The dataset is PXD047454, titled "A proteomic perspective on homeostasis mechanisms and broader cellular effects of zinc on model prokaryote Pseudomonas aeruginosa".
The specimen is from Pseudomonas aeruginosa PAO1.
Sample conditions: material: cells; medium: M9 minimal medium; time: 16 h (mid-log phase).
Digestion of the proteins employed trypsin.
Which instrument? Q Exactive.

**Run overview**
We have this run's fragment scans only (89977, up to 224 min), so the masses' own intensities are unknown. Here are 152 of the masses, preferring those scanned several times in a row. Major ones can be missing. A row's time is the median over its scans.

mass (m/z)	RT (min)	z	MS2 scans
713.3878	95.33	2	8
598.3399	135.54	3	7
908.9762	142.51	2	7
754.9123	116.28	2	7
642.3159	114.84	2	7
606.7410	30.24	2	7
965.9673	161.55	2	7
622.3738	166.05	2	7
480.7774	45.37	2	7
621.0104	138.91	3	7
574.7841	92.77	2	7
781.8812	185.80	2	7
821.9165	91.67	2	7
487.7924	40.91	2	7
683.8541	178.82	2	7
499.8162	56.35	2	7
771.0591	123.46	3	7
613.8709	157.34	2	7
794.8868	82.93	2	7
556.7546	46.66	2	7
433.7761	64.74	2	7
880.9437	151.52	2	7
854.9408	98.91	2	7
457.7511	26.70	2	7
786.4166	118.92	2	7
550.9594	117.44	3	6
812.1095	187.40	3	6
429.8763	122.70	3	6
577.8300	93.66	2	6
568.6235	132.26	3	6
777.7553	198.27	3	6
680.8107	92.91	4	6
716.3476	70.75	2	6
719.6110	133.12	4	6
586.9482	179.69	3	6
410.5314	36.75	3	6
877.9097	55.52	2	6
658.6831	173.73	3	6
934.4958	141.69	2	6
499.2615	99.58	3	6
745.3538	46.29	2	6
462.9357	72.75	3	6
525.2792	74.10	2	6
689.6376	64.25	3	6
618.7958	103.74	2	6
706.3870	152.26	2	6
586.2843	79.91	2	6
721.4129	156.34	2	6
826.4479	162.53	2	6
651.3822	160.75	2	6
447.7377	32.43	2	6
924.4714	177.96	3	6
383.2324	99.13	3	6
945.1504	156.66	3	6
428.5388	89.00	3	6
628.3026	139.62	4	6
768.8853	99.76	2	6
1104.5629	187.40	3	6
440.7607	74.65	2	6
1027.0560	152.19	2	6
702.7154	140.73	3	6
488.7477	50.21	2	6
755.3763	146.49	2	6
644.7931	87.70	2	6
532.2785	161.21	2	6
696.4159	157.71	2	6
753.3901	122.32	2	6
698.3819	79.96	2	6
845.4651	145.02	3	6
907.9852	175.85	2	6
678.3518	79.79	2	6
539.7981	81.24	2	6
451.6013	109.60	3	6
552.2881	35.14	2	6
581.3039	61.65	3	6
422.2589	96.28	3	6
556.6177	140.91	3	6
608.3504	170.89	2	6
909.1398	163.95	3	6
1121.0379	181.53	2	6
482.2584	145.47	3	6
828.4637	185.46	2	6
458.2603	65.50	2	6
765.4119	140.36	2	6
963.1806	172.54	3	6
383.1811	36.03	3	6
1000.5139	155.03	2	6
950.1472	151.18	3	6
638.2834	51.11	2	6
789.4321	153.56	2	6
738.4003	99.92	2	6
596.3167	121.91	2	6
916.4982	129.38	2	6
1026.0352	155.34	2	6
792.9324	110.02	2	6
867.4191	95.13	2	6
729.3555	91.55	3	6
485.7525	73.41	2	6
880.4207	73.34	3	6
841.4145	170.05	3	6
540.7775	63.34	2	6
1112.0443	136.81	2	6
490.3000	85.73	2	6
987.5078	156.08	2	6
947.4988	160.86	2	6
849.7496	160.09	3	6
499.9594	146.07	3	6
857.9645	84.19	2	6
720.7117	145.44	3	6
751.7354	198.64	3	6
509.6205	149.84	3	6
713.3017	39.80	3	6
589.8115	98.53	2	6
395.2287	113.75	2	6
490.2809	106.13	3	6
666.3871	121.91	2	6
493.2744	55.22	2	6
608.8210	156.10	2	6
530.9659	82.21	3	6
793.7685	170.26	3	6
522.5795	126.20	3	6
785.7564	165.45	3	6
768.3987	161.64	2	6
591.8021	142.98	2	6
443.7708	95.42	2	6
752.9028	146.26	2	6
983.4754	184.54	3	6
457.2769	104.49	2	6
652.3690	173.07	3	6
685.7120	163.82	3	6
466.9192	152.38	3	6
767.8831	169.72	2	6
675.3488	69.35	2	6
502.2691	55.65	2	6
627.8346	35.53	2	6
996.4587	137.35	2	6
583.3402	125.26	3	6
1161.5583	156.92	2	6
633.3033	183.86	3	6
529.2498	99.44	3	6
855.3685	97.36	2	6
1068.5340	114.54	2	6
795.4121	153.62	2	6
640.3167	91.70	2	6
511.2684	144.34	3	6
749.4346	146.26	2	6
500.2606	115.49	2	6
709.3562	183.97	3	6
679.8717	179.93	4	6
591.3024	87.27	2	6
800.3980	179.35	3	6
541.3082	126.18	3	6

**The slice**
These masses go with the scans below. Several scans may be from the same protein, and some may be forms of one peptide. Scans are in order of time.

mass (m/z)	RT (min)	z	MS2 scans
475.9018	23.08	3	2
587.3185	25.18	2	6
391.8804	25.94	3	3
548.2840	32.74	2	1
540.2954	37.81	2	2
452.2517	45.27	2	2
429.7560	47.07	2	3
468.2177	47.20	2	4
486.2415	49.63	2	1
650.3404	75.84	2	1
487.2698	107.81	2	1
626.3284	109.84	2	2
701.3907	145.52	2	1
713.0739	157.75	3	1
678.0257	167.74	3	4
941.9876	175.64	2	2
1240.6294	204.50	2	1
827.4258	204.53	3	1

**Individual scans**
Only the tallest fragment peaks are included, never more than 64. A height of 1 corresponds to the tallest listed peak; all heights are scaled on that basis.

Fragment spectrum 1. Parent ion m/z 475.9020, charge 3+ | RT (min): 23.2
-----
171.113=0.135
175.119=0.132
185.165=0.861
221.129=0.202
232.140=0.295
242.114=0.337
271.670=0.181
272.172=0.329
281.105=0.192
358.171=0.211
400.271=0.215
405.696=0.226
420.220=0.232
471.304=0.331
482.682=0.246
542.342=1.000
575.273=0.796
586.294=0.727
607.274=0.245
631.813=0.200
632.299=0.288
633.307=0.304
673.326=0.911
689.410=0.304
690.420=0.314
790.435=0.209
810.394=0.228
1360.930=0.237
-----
Peak labels: 175.119 y1 | 232.140 y2 | 586.294 y5 | 673.326 y6 | 405.696 y7++ | 607.274 y11++ | 575.273 y11-CH4SO++ | 185.165 a2
Possible peptides:
* VLANM[Oxidation]AHSPQEGR (confidence 0.99)
Source protein: MIP18 family-like domain-containing protein (ALP65_02230, A0A3M5DAA9)

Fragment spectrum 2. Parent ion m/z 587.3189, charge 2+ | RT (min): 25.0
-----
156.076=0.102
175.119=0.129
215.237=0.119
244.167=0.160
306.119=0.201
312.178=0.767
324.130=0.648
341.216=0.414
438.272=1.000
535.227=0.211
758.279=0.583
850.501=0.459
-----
Peak labels: 244.167 y2 | 341.216 y3 | 438.272 y4 | 850.501 y8 | 324.130 b3 | 312.178 y6-NH3++ | 306.119 b3-H2O
Possible peptides:
* ADHPLTTPPPK (confidence 0.90)
Source protein: NADH-quinone oxidoreductase subunit C/D (nuoC, Q9I0J9)

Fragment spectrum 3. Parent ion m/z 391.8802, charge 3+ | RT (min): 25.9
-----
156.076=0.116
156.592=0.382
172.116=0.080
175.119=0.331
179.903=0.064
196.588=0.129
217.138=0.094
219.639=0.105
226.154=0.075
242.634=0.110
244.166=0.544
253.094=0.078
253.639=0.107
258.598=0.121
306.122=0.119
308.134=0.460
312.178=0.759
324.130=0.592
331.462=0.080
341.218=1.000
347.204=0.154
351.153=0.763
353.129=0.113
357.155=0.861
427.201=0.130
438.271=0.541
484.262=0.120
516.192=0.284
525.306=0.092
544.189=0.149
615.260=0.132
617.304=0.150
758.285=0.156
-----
The same neutral mass as scan 2, at another charge. Shared peaks include scan 2's b3, y2, y3 and y4.
Peak labels: 244.166 y2 | 341.218 y3 | 438.271 y4 | 219.639 y4++ | 324.130 b3 | 226.154 y2-H2O | 306.122 b3-H2O | 617.304 b6-H2O | 253.094 int(DH)
Possible peptides:
* ADHPLTTPPPK (confidence 0.90)
Source protein: NADH-quinone oxidoreductase subunit C/D (nuoC, Q9I0J9)

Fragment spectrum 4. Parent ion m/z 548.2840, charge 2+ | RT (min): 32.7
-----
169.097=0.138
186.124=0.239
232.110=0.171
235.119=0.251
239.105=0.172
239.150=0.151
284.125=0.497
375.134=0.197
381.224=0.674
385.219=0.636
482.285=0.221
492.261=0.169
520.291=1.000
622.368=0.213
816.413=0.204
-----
Peak labels: 381.224 y3 | 622.368 y5 | 375.134 b3 | 492.261 y4-NH3
Possible peptides:
* VDC[Carbamidomethyl]VIQPHK (confidence 0.90)
Source protein: MIP18 family-like domain-containing protein (ALP65_02230, A0A3M5DAA9)

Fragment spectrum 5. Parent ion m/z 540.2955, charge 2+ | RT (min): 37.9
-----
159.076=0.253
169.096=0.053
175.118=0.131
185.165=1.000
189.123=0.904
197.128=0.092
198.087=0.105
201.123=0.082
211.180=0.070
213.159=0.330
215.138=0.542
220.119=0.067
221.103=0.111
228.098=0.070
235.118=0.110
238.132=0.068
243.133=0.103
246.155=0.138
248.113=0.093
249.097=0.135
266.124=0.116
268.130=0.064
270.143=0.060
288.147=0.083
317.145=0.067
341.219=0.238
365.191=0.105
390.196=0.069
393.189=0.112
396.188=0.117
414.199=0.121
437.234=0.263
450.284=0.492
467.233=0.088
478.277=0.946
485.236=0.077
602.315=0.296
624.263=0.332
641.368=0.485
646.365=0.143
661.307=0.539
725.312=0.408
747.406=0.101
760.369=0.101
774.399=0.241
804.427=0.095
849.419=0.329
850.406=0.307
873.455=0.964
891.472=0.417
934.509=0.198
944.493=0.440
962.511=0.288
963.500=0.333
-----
Peak labels: 189.123 y2 | 602.315 y7 | 213.159 b2 | 341.219 b3 | 478.277 b4 | 646.365 b6 | 747.406 b7 | 804.427 b8 | 891.472 b9 | 962.511 b10 | 849.419 y9-H2O | 850.406 y9-NH3 | 873.455 b9-H2O | 437.234 b9-H2O++ | 944.493 b10-H2O | 185.165 a2 | 450.284 a4 | 934.509 a10 | 159.076 int(TG) | 169.096 int(PA) | 235.118 int(HP) | 238.132 int(QH-CO) | 266.124 int(QH) | 270.143 int(PAT) | 317.145 int(ATGS) | 365.191 int(VQH) | 414.199 int(PATGS) | 485.236 int(PATGSA)
Possible peptides:
* LVQHPATGSAV (confidence 0.99)
Source protein: MIP18 family-like domain-containing protein (ALP65_02230, A0A3M5DAA9)

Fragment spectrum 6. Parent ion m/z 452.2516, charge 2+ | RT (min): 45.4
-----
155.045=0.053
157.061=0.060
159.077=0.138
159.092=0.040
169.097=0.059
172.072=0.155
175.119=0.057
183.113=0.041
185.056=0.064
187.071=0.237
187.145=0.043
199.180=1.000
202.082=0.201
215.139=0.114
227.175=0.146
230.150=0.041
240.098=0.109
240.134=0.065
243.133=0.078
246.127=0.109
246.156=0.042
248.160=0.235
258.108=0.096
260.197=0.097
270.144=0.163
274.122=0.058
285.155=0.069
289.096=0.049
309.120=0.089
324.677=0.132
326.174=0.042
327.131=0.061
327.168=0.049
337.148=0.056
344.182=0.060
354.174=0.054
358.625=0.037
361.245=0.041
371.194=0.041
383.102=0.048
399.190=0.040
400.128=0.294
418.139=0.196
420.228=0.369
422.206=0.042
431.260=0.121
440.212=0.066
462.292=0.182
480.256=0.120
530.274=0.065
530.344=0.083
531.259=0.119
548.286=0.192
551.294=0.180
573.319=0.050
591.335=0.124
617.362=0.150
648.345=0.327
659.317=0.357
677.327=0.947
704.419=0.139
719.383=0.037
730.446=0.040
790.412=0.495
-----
Peak labels: 260.197 y2 | 420.228 y3 | 548.286 y4 | 677.327 y5 | 790.412 y6 | 227.175 b2 | 530.274 y4-H2O | 531.259 y4-NH3 | 659.317 y5-H2O | 199.180 a2 | 215.139 int(IE-CO) | 243.133 int(IE) | 246.127 int(C[Carbamidomethyl]L-CO) | 274.122 int(C[Carbamidomethyl]L) | 289.096 int(QC[Carbamidomethyl]) | 371.194 int(IEQ) | 400.128 int(EQC[Carbamidomethyl]-H2O) | 418.139 int(EQC[Carbamidomethyl])
Possible peptides:
* IIEQC[Carbamidomethyl]LK (confidence 0.98)
Source protein: NADH-quinone oxidoreductase subunit C/D (nuoC, Q9I0J9)
Further peaks fit a co-eluting peptide: DAAPAASFR, charge 2, m/z 453.23; its peaks: 175.119 y1 | 187.071 b2 | 258.108 b3 | 480.256 y4 | 551.294 y5 | 648.345 y6 | 719.383 y7

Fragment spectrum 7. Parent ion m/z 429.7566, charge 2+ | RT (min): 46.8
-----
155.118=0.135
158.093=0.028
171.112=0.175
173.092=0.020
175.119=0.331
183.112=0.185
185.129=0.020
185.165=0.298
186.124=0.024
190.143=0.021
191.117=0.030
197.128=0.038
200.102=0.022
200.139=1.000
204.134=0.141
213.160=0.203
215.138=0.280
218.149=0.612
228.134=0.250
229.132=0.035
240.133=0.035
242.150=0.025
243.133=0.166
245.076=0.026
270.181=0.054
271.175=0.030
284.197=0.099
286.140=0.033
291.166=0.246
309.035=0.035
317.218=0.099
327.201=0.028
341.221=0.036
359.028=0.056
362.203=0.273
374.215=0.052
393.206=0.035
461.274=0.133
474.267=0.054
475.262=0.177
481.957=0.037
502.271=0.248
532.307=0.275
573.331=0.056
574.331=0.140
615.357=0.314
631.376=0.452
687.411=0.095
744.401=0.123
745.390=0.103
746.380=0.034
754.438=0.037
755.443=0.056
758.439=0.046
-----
Peak labels: 204.134 y2 | 291.166 y3 | 362.203 y4 | 461.274 y5 | 532.307 y6 | 631.376 y7 | 228.134 b2 | 327.201 b3 | 186.124 y2-H2O | 173.092 y4-NH3++ | 200.139 a2 | 242.150 int(AVA) | 270.181 int(VAV) | 284.197 int(IVA)
Possible peptides:
* NIVAVASGK (confidence 0.99)
Source protein: MIP18 family-like domain-containing protein (ALP65_02230, A0A3M5DAA9)
Further peaks fit a co-eluting peptide: LELGAQAR, charge 2, m/z 429.24; its peaks: 175.119 y1 | 243.133 b2 | 374.215 y3 | 502.271 y5 | 615.357 y6 | 744.401 y7

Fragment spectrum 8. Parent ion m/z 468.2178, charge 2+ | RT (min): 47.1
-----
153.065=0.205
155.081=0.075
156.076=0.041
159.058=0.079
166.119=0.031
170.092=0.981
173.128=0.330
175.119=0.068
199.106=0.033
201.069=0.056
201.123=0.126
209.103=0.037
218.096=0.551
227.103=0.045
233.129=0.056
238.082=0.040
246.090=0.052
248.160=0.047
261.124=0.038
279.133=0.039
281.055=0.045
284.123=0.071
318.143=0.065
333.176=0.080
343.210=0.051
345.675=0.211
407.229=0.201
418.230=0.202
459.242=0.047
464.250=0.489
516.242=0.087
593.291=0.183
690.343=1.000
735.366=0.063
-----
Peak labels: 407.229 y3 | 464.250 y4 | 593.291 y5 | 690.343 y6 | 345.675 y6++ | 246.090 b2 | 218.096 a2 | 155.081 int(GP) | 199.106 int(PE-CO) | 227.103 int(PE) | 233.129 int(PY-CO) | 261.124 int(PY) | 284.123 int(PEG) | 318.143 int(GPY)
Possible peptides:
* NMPEGPYK (confidence 0.99)
Source protein: NADH-quinone oxidoreductase subunit C/D (nuoC, Q9I0J9)

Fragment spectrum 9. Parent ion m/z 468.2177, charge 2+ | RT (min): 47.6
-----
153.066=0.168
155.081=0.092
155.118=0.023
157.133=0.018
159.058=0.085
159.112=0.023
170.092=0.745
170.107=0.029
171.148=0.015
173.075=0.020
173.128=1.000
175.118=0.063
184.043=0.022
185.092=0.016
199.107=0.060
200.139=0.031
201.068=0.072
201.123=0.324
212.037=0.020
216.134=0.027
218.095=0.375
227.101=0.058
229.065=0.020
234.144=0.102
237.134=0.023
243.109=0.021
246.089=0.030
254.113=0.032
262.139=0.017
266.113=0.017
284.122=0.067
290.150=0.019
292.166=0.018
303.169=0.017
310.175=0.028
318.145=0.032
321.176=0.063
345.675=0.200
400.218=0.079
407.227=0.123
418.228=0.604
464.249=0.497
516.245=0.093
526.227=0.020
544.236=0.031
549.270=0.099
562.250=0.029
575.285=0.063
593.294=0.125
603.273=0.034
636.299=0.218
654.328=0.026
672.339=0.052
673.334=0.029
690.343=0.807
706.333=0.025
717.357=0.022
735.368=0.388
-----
Same precursor as scan 8. Shared peaks include that scan's b2, y3, y4, y5, y6 and y6++.
Peak labels: 310.175 y2 | 407.227 y3 | 464.249 y4 | 593.294 y5 | 690.343 y6 | 345.675 y6++ | 246.089 b2 | 292.166 y2-H2O | 575.285 y5-H2O | 672.339 y6-H2O | 229.065 b2-NH3 | 218.095 a2 | 266.113 int(PEG-H2O) | 284.122 int(PEG) | 318.145 int(GPY) | 544.236 int(PEGPY)
Possible peptides:
* NMPEGPYK (confidence 0.99)
Source protein: NADH-quinone oxidoreductase subunit C/D (nuoC, Q9I0J9)
Further peaks fit a co-eluting peptide: TVVSMPSSK, charge 2, m/z 468.25; its peaks: 201.123 b2 | 234.144 y2 | 321.176 y3 | 418.228 y4 | 549.270 y5 | 636.299 y6 | 735.368 y7

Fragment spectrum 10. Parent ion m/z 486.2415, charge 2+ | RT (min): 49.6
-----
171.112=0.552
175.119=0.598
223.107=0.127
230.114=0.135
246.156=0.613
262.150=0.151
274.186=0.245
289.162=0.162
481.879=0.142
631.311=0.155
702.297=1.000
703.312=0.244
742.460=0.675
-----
Peak labels: 175.119 y1 | 246.156 y2 | 702.297 y6 | 171.112 b2
Possible peptides:
* GIVPEDDAR (confidence 0.99)
Source protein: Probable decarboxylase (PA3506, Q9HYA3)

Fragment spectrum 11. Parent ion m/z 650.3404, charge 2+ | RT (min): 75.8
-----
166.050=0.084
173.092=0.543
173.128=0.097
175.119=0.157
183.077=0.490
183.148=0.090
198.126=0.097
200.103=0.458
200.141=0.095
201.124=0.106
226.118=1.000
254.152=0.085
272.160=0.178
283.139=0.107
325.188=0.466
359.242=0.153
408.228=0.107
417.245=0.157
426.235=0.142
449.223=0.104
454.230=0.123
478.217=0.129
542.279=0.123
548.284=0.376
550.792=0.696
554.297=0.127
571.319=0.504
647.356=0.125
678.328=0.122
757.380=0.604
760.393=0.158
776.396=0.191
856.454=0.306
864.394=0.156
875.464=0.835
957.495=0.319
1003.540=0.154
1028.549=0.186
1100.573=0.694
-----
Peak labels: 417.245 y4 | 548.284 y5 | 647.356 y6 | 776.396 y7 | 875.464 y8 | 1100.573 y10 | 550.792 y10++ | 200.103 b2 | 542.279 y10-NH3++ | 183.077 b2-NH3 | 226.118 int(QP) | 325.188 int(PQV) | 454.230 int(PQVE)
Possible peptides:
* AQPQVEVMGNVK (confidence 0.99)
Source protein: MIP18 family-like domain-containing protein (ALP65_02230, A0A3M5DAA9)

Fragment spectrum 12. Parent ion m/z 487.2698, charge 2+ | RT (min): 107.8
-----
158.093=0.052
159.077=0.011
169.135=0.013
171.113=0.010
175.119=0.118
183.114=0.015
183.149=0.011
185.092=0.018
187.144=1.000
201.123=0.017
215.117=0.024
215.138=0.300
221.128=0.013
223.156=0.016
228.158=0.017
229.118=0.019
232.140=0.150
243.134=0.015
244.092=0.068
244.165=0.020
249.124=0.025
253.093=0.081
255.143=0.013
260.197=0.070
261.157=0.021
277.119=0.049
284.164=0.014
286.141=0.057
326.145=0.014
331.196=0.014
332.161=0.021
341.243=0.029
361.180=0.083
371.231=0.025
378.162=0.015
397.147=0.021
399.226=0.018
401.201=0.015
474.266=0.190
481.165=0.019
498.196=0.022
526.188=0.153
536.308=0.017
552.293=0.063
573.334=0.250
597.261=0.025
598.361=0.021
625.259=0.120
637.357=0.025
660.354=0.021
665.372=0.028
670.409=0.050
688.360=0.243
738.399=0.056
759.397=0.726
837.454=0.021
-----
Peak labels: 175.119 y1 | 232.140 y2 | 361.180 y3 | 474.266 y4 | 573.334 y5 | 688.360 y6 | 759.397 y7 | 215.138 b2 | 401.201 b4 | 158.093 y1-NH3 | 187.144 a2 | 243.134 int(IE) | 286.141 int(ADV) | 399.226 int(LADV)
Possible peptides:
* TLADVIEGR (confidence 0.99)
Source protein: MIP18 family-like domain-containing protein (ALP65_02230, A0A3M5DAA9)
Further peaks fit a co-eluting peptide: HDSGEVVTTFELK, charge 3, m/z 487.91; its peaks: 253.093 b2 | 260.197 y2 | 397.147 b4 | 526.188 b5 | 536.308 y4 | 625.259 b6 | 637.357 y5 | 738.399 y6

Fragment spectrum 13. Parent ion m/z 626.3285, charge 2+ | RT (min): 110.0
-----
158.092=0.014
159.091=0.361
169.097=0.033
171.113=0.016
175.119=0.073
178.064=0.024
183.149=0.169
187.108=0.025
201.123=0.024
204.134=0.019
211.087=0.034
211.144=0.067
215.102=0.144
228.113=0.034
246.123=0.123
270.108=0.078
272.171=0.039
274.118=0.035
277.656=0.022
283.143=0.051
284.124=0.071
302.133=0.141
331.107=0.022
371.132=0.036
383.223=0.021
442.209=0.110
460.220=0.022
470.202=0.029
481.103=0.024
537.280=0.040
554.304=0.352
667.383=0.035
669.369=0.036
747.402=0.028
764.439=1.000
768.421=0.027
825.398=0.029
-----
Peak labels: 175.119 y1 | 272.171 y2 | 554.304 y5 | 277.656 y5++ | 667.383 y6 | 764.439 y7 | 215.102 b2 | 302.133 b3 | 158.092 y1-NH3 | 537.280 y5-NH3 | 284.124 b3-H2O | 470.202 b4-H2O | 187.108 a2 | 169.097 int(PA) | 183.149 int(PL-CO) | 211.144 int(PL) | 246.123 int(SW-CO) | 274.118 int(SW) | 159.091 Imm-W
Possible peptides:
* VDSWPLPANPR (confidence 0.99)
Source protein: MIP18 family-like domain-containing protein (ALP65_02230, A0A3M5DAA9)

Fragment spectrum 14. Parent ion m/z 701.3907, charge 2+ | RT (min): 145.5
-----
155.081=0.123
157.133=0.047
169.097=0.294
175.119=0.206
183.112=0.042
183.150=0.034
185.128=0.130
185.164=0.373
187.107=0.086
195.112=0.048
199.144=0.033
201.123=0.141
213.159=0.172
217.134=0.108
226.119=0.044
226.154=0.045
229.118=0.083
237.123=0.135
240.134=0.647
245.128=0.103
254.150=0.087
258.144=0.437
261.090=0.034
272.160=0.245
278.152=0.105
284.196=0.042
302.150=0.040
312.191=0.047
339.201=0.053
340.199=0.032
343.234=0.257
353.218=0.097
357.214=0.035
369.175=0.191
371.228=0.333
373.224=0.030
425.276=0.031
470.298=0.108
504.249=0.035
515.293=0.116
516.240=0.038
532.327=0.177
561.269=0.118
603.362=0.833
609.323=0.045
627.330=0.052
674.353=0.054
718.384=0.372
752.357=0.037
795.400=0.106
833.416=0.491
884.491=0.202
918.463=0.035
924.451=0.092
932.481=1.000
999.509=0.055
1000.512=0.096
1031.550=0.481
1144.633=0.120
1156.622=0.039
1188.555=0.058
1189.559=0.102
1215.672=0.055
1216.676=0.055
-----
Peak labels: 175.119 y1 | 532.327 y4 | 603.362 y5 | 718.384 y6 | 833.416 y7 | 932.481 y8 | 1031.550 y9 | 1144.633 y10 | 1215.672 y11 | 187.107 b2 | 258.144 b3 | 371.228 b4 | 470.298 b5 | 515.293 y4-NH3 | 169.097 b2-H2O | 240.134 b3-H2O | 353.218 b4-H2O | 343.234 a4 | 157.133 int(AL-CO) | 185.128 int(AL) | 185.164 int(LV-CO) | 199.144 int(VV) | 213.159 int(LV) | 254.150 int(SAL-H2O) | 272.160 int(SAL) | 284.196 int(ALV) | 1216.676 y11 isotope
Possible peptides:
* VSALVVDDAPFIR (confidence 0.99)
Source protein: Probable two-component response regulator (PA5364, Q9HTJ6)
Further peaks fit a co-eluting peptide: FPGVDPILGPEMK, charge 2, m/z 700.37; its peaks: 245.128 b2 | 278.152 y2 | 302.150 b3 | 504.249 y4 | 561.269 y5 | 674.353 y6 | 884.491 y8 | 999.509 y9

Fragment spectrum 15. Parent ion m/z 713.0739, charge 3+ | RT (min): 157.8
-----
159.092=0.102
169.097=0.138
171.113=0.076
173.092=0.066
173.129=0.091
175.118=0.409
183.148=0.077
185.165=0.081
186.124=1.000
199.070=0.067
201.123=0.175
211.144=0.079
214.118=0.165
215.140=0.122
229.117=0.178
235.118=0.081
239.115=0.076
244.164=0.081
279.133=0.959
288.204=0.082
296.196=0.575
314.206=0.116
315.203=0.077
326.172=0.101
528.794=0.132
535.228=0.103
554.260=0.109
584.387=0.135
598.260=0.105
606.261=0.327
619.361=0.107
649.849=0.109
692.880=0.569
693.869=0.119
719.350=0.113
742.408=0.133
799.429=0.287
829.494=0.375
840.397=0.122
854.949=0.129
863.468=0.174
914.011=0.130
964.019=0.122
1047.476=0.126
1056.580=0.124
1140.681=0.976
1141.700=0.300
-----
Peak labels: none
Possible peptides: no confident match

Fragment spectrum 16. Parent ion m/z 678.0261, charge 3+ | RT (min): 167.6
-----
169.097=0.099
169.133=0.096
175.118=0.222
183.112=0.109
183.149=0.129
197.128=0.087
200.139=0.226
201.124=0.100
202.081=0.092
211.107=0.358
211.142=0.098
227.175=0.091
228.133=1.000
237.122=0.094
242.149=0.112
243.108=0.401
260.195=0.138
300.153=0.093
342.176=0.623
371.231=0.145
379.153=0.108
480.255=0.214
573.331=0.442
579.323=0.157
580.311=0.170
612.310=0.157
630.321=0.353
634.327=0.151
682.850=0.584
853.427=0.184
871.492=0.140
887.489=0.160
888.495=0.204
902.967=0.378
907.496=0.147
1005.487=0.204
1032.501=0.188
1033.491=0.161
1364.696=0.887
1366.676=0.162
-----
Peak labels: none
Possible peptides: not identified

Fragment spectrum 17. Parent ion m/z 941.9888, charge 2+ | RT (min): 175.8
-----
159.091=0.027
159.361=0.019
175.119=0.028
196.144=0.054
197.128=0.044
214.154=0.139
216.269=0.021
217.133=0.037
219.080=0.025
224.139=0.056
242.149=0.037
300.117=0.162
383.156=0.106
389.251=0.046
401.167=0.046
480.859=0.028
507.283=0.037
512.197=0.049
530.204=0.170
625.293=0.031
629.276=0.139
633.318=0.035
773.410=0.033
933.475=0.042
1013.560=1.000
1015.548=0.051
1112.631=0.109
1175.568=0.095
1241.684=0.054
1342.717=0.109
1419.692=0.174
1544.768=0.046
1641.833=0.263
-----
Peak labels: 175.119 y1 | 389.251 y3 | 633.318 y5 | 1013.560 y9 | 507.283 y9++ | 1112.631 y10 | 1241.684 y11 | 1342.717 y12 | 1544.768 y14 | 1641.833 y15 | 242.149 b2 | 224.139 b2-H2O | 214.154 a2 | 933.475 precursor-NH3++ | 197.128 int(VP) | 300.117 int(PSD) | 401.167 int(PSDT) | 530.204 int(PSDTE) | 629.276 int(PSDTEV)
Possible peptides:
* QLPSDTEVPGLLEDITR (confidence 0.99)
Source protein: Type IV pilus inner membrane component PilO (pilO, G3XD51)

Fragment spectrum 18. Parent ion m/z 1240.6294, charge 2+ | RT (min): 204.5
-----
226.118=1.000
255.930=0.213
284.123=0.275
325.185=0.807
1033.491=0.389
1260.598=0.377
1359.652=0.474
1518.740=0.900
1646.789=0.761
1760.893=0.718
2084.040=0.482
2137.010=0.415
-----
Peak labels: 1260.598 y11 | 1646.789 y15 | 2084.040 y19 | 284.123 b3 | 325.185 int(PQV)
Possible peptides:
* ADPLPQVLESAVLDLEENSDVAR (confidence 0.60)
Source protein: Probable two-component response regulator (PA5364, Q9HTJ6), if the peptide is right

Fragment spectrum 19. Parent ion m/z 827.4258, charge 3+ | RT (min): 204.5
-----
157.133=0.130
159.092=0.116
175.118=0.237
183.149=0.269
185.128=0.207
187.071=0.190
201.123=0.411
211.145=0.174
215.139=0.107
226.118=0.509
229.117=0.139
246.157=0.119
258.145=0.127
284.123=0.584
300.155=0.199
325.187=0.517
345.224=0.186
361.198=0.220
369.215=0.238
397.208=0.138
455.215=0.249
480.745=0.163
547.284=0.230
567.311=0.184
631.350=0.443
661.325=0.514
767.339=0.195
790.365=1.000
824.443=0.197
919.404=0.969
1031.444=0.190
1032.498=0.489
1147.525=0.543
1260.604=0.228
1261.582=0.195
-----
Peak labels: 175.118 y1 | 246.157 y2 | 345.224 y3 | 547.284 y5 | 661.325 y6 | 790.365 y7 | 919.404 y8 | 1032.498 y9 | 1147.525 y10 | 1260.604 y11 | 187.071 b2 | 284.123 b3 | 397.208 b4 | 369.215 a4 | 183.149 int(PL-CO) | 201.123 int(LD-CO) | 211.145 int(PL) | 226.118 int(PQ) | 229.117 int(LD) | 258.145 int(SAV) | 325.187 int(PQV) | 567.311 int(PQVLE)
Possible peptides:
* ADPLPQVLESAVLDLEENSDVAR (confidence 0.99)
Source protein: Probable two-component response regulator (PA5364, Q9HTJ6)

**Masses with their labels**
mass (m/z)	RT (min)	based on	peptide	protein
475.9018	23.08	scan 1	VLANM[Oxidation]AHSPQEGR	MIP18 family-like domain-containing protein (A0A3M5DAA9)
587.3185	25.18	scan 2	ADHPLTTPPPK	nuoC
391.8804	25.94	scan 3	ADHPLTTPPPK	nuoC
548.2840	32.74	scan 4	VDC[Carbamidomethyl]VIQPHK	MIP18 family-like domain-containing protein (A0A3M5DAA9)
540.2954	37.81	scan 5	LVQHPATGSAV	MIP18 family-like domain-containing protein (A0A3M5DAA9)
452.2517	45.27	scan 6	IIEQC[Carbamidomethyl]LK	nuoC
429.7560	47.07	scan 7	NIVAVASGK	MIP18 family-like domain-containing protein (A0A3M5DAA9)
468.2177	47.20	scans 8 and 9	NMPEGPYK	nuoC
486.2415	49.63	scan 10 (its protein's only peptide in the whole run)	GIVPEDDAR	Probable decarboxylase (Q9HYA3) (rests on one peptide)
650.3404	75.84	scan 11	AQPQVEVMGNVK	MIP18 family-like domain-containing protein (A0A3M5DAA9)
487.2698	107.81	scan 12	TLADVIEGR	MIP18 family-like domain-containing protein (A0A3M5DAA9)
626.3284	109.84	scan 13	VDSWPLPANPR	MIP18 family-like domain-containing protein (A0A3M5DAA9)
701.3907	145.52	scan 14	VSALVVDDAPFIR	Probable two-component response regulator (Q9HTJ6)
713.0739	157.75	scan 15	no label	-
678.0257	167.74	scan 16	no label	-
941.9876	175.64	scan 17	QLPSDTEVPGLLEDITR	pilO
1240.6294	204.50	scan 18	ADPLPQVLESAVLDLEENSDVAR (uncertain)	Probable two-component response regulator (Q9HTJ6), if the peptide is right
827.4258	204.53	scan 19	ADPLPQVLESAVLDLEENSDVAR	Probable two-component response regulator (Q9HTJ6)

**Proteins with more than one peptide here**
- Scans 1, 4, 5, 7, 11, 12 and 13: 7 peptides of MIP18 family-like domain-containing protein (ALP65_02230, A0A3M5DAA9). These scans cover residues 79-108, 154-162, 267-279, 339-349 and 359-369 of its 369 residues.
- Scans 2, 3, 6, 8 and 9: 3 peptides of NADH-quinone oxidoreductase subunit C/D (nuoC, Q9I0J9). These scans cover residues 473-498 of its 593 residues.
- Scans 14 and 19: 2 peptides of Probable two-component response regulator (PA5364, Q9HTJ6). These scans cover residues 4-16 and 224-246 of its 300 residues. Scan 18 may belong here too.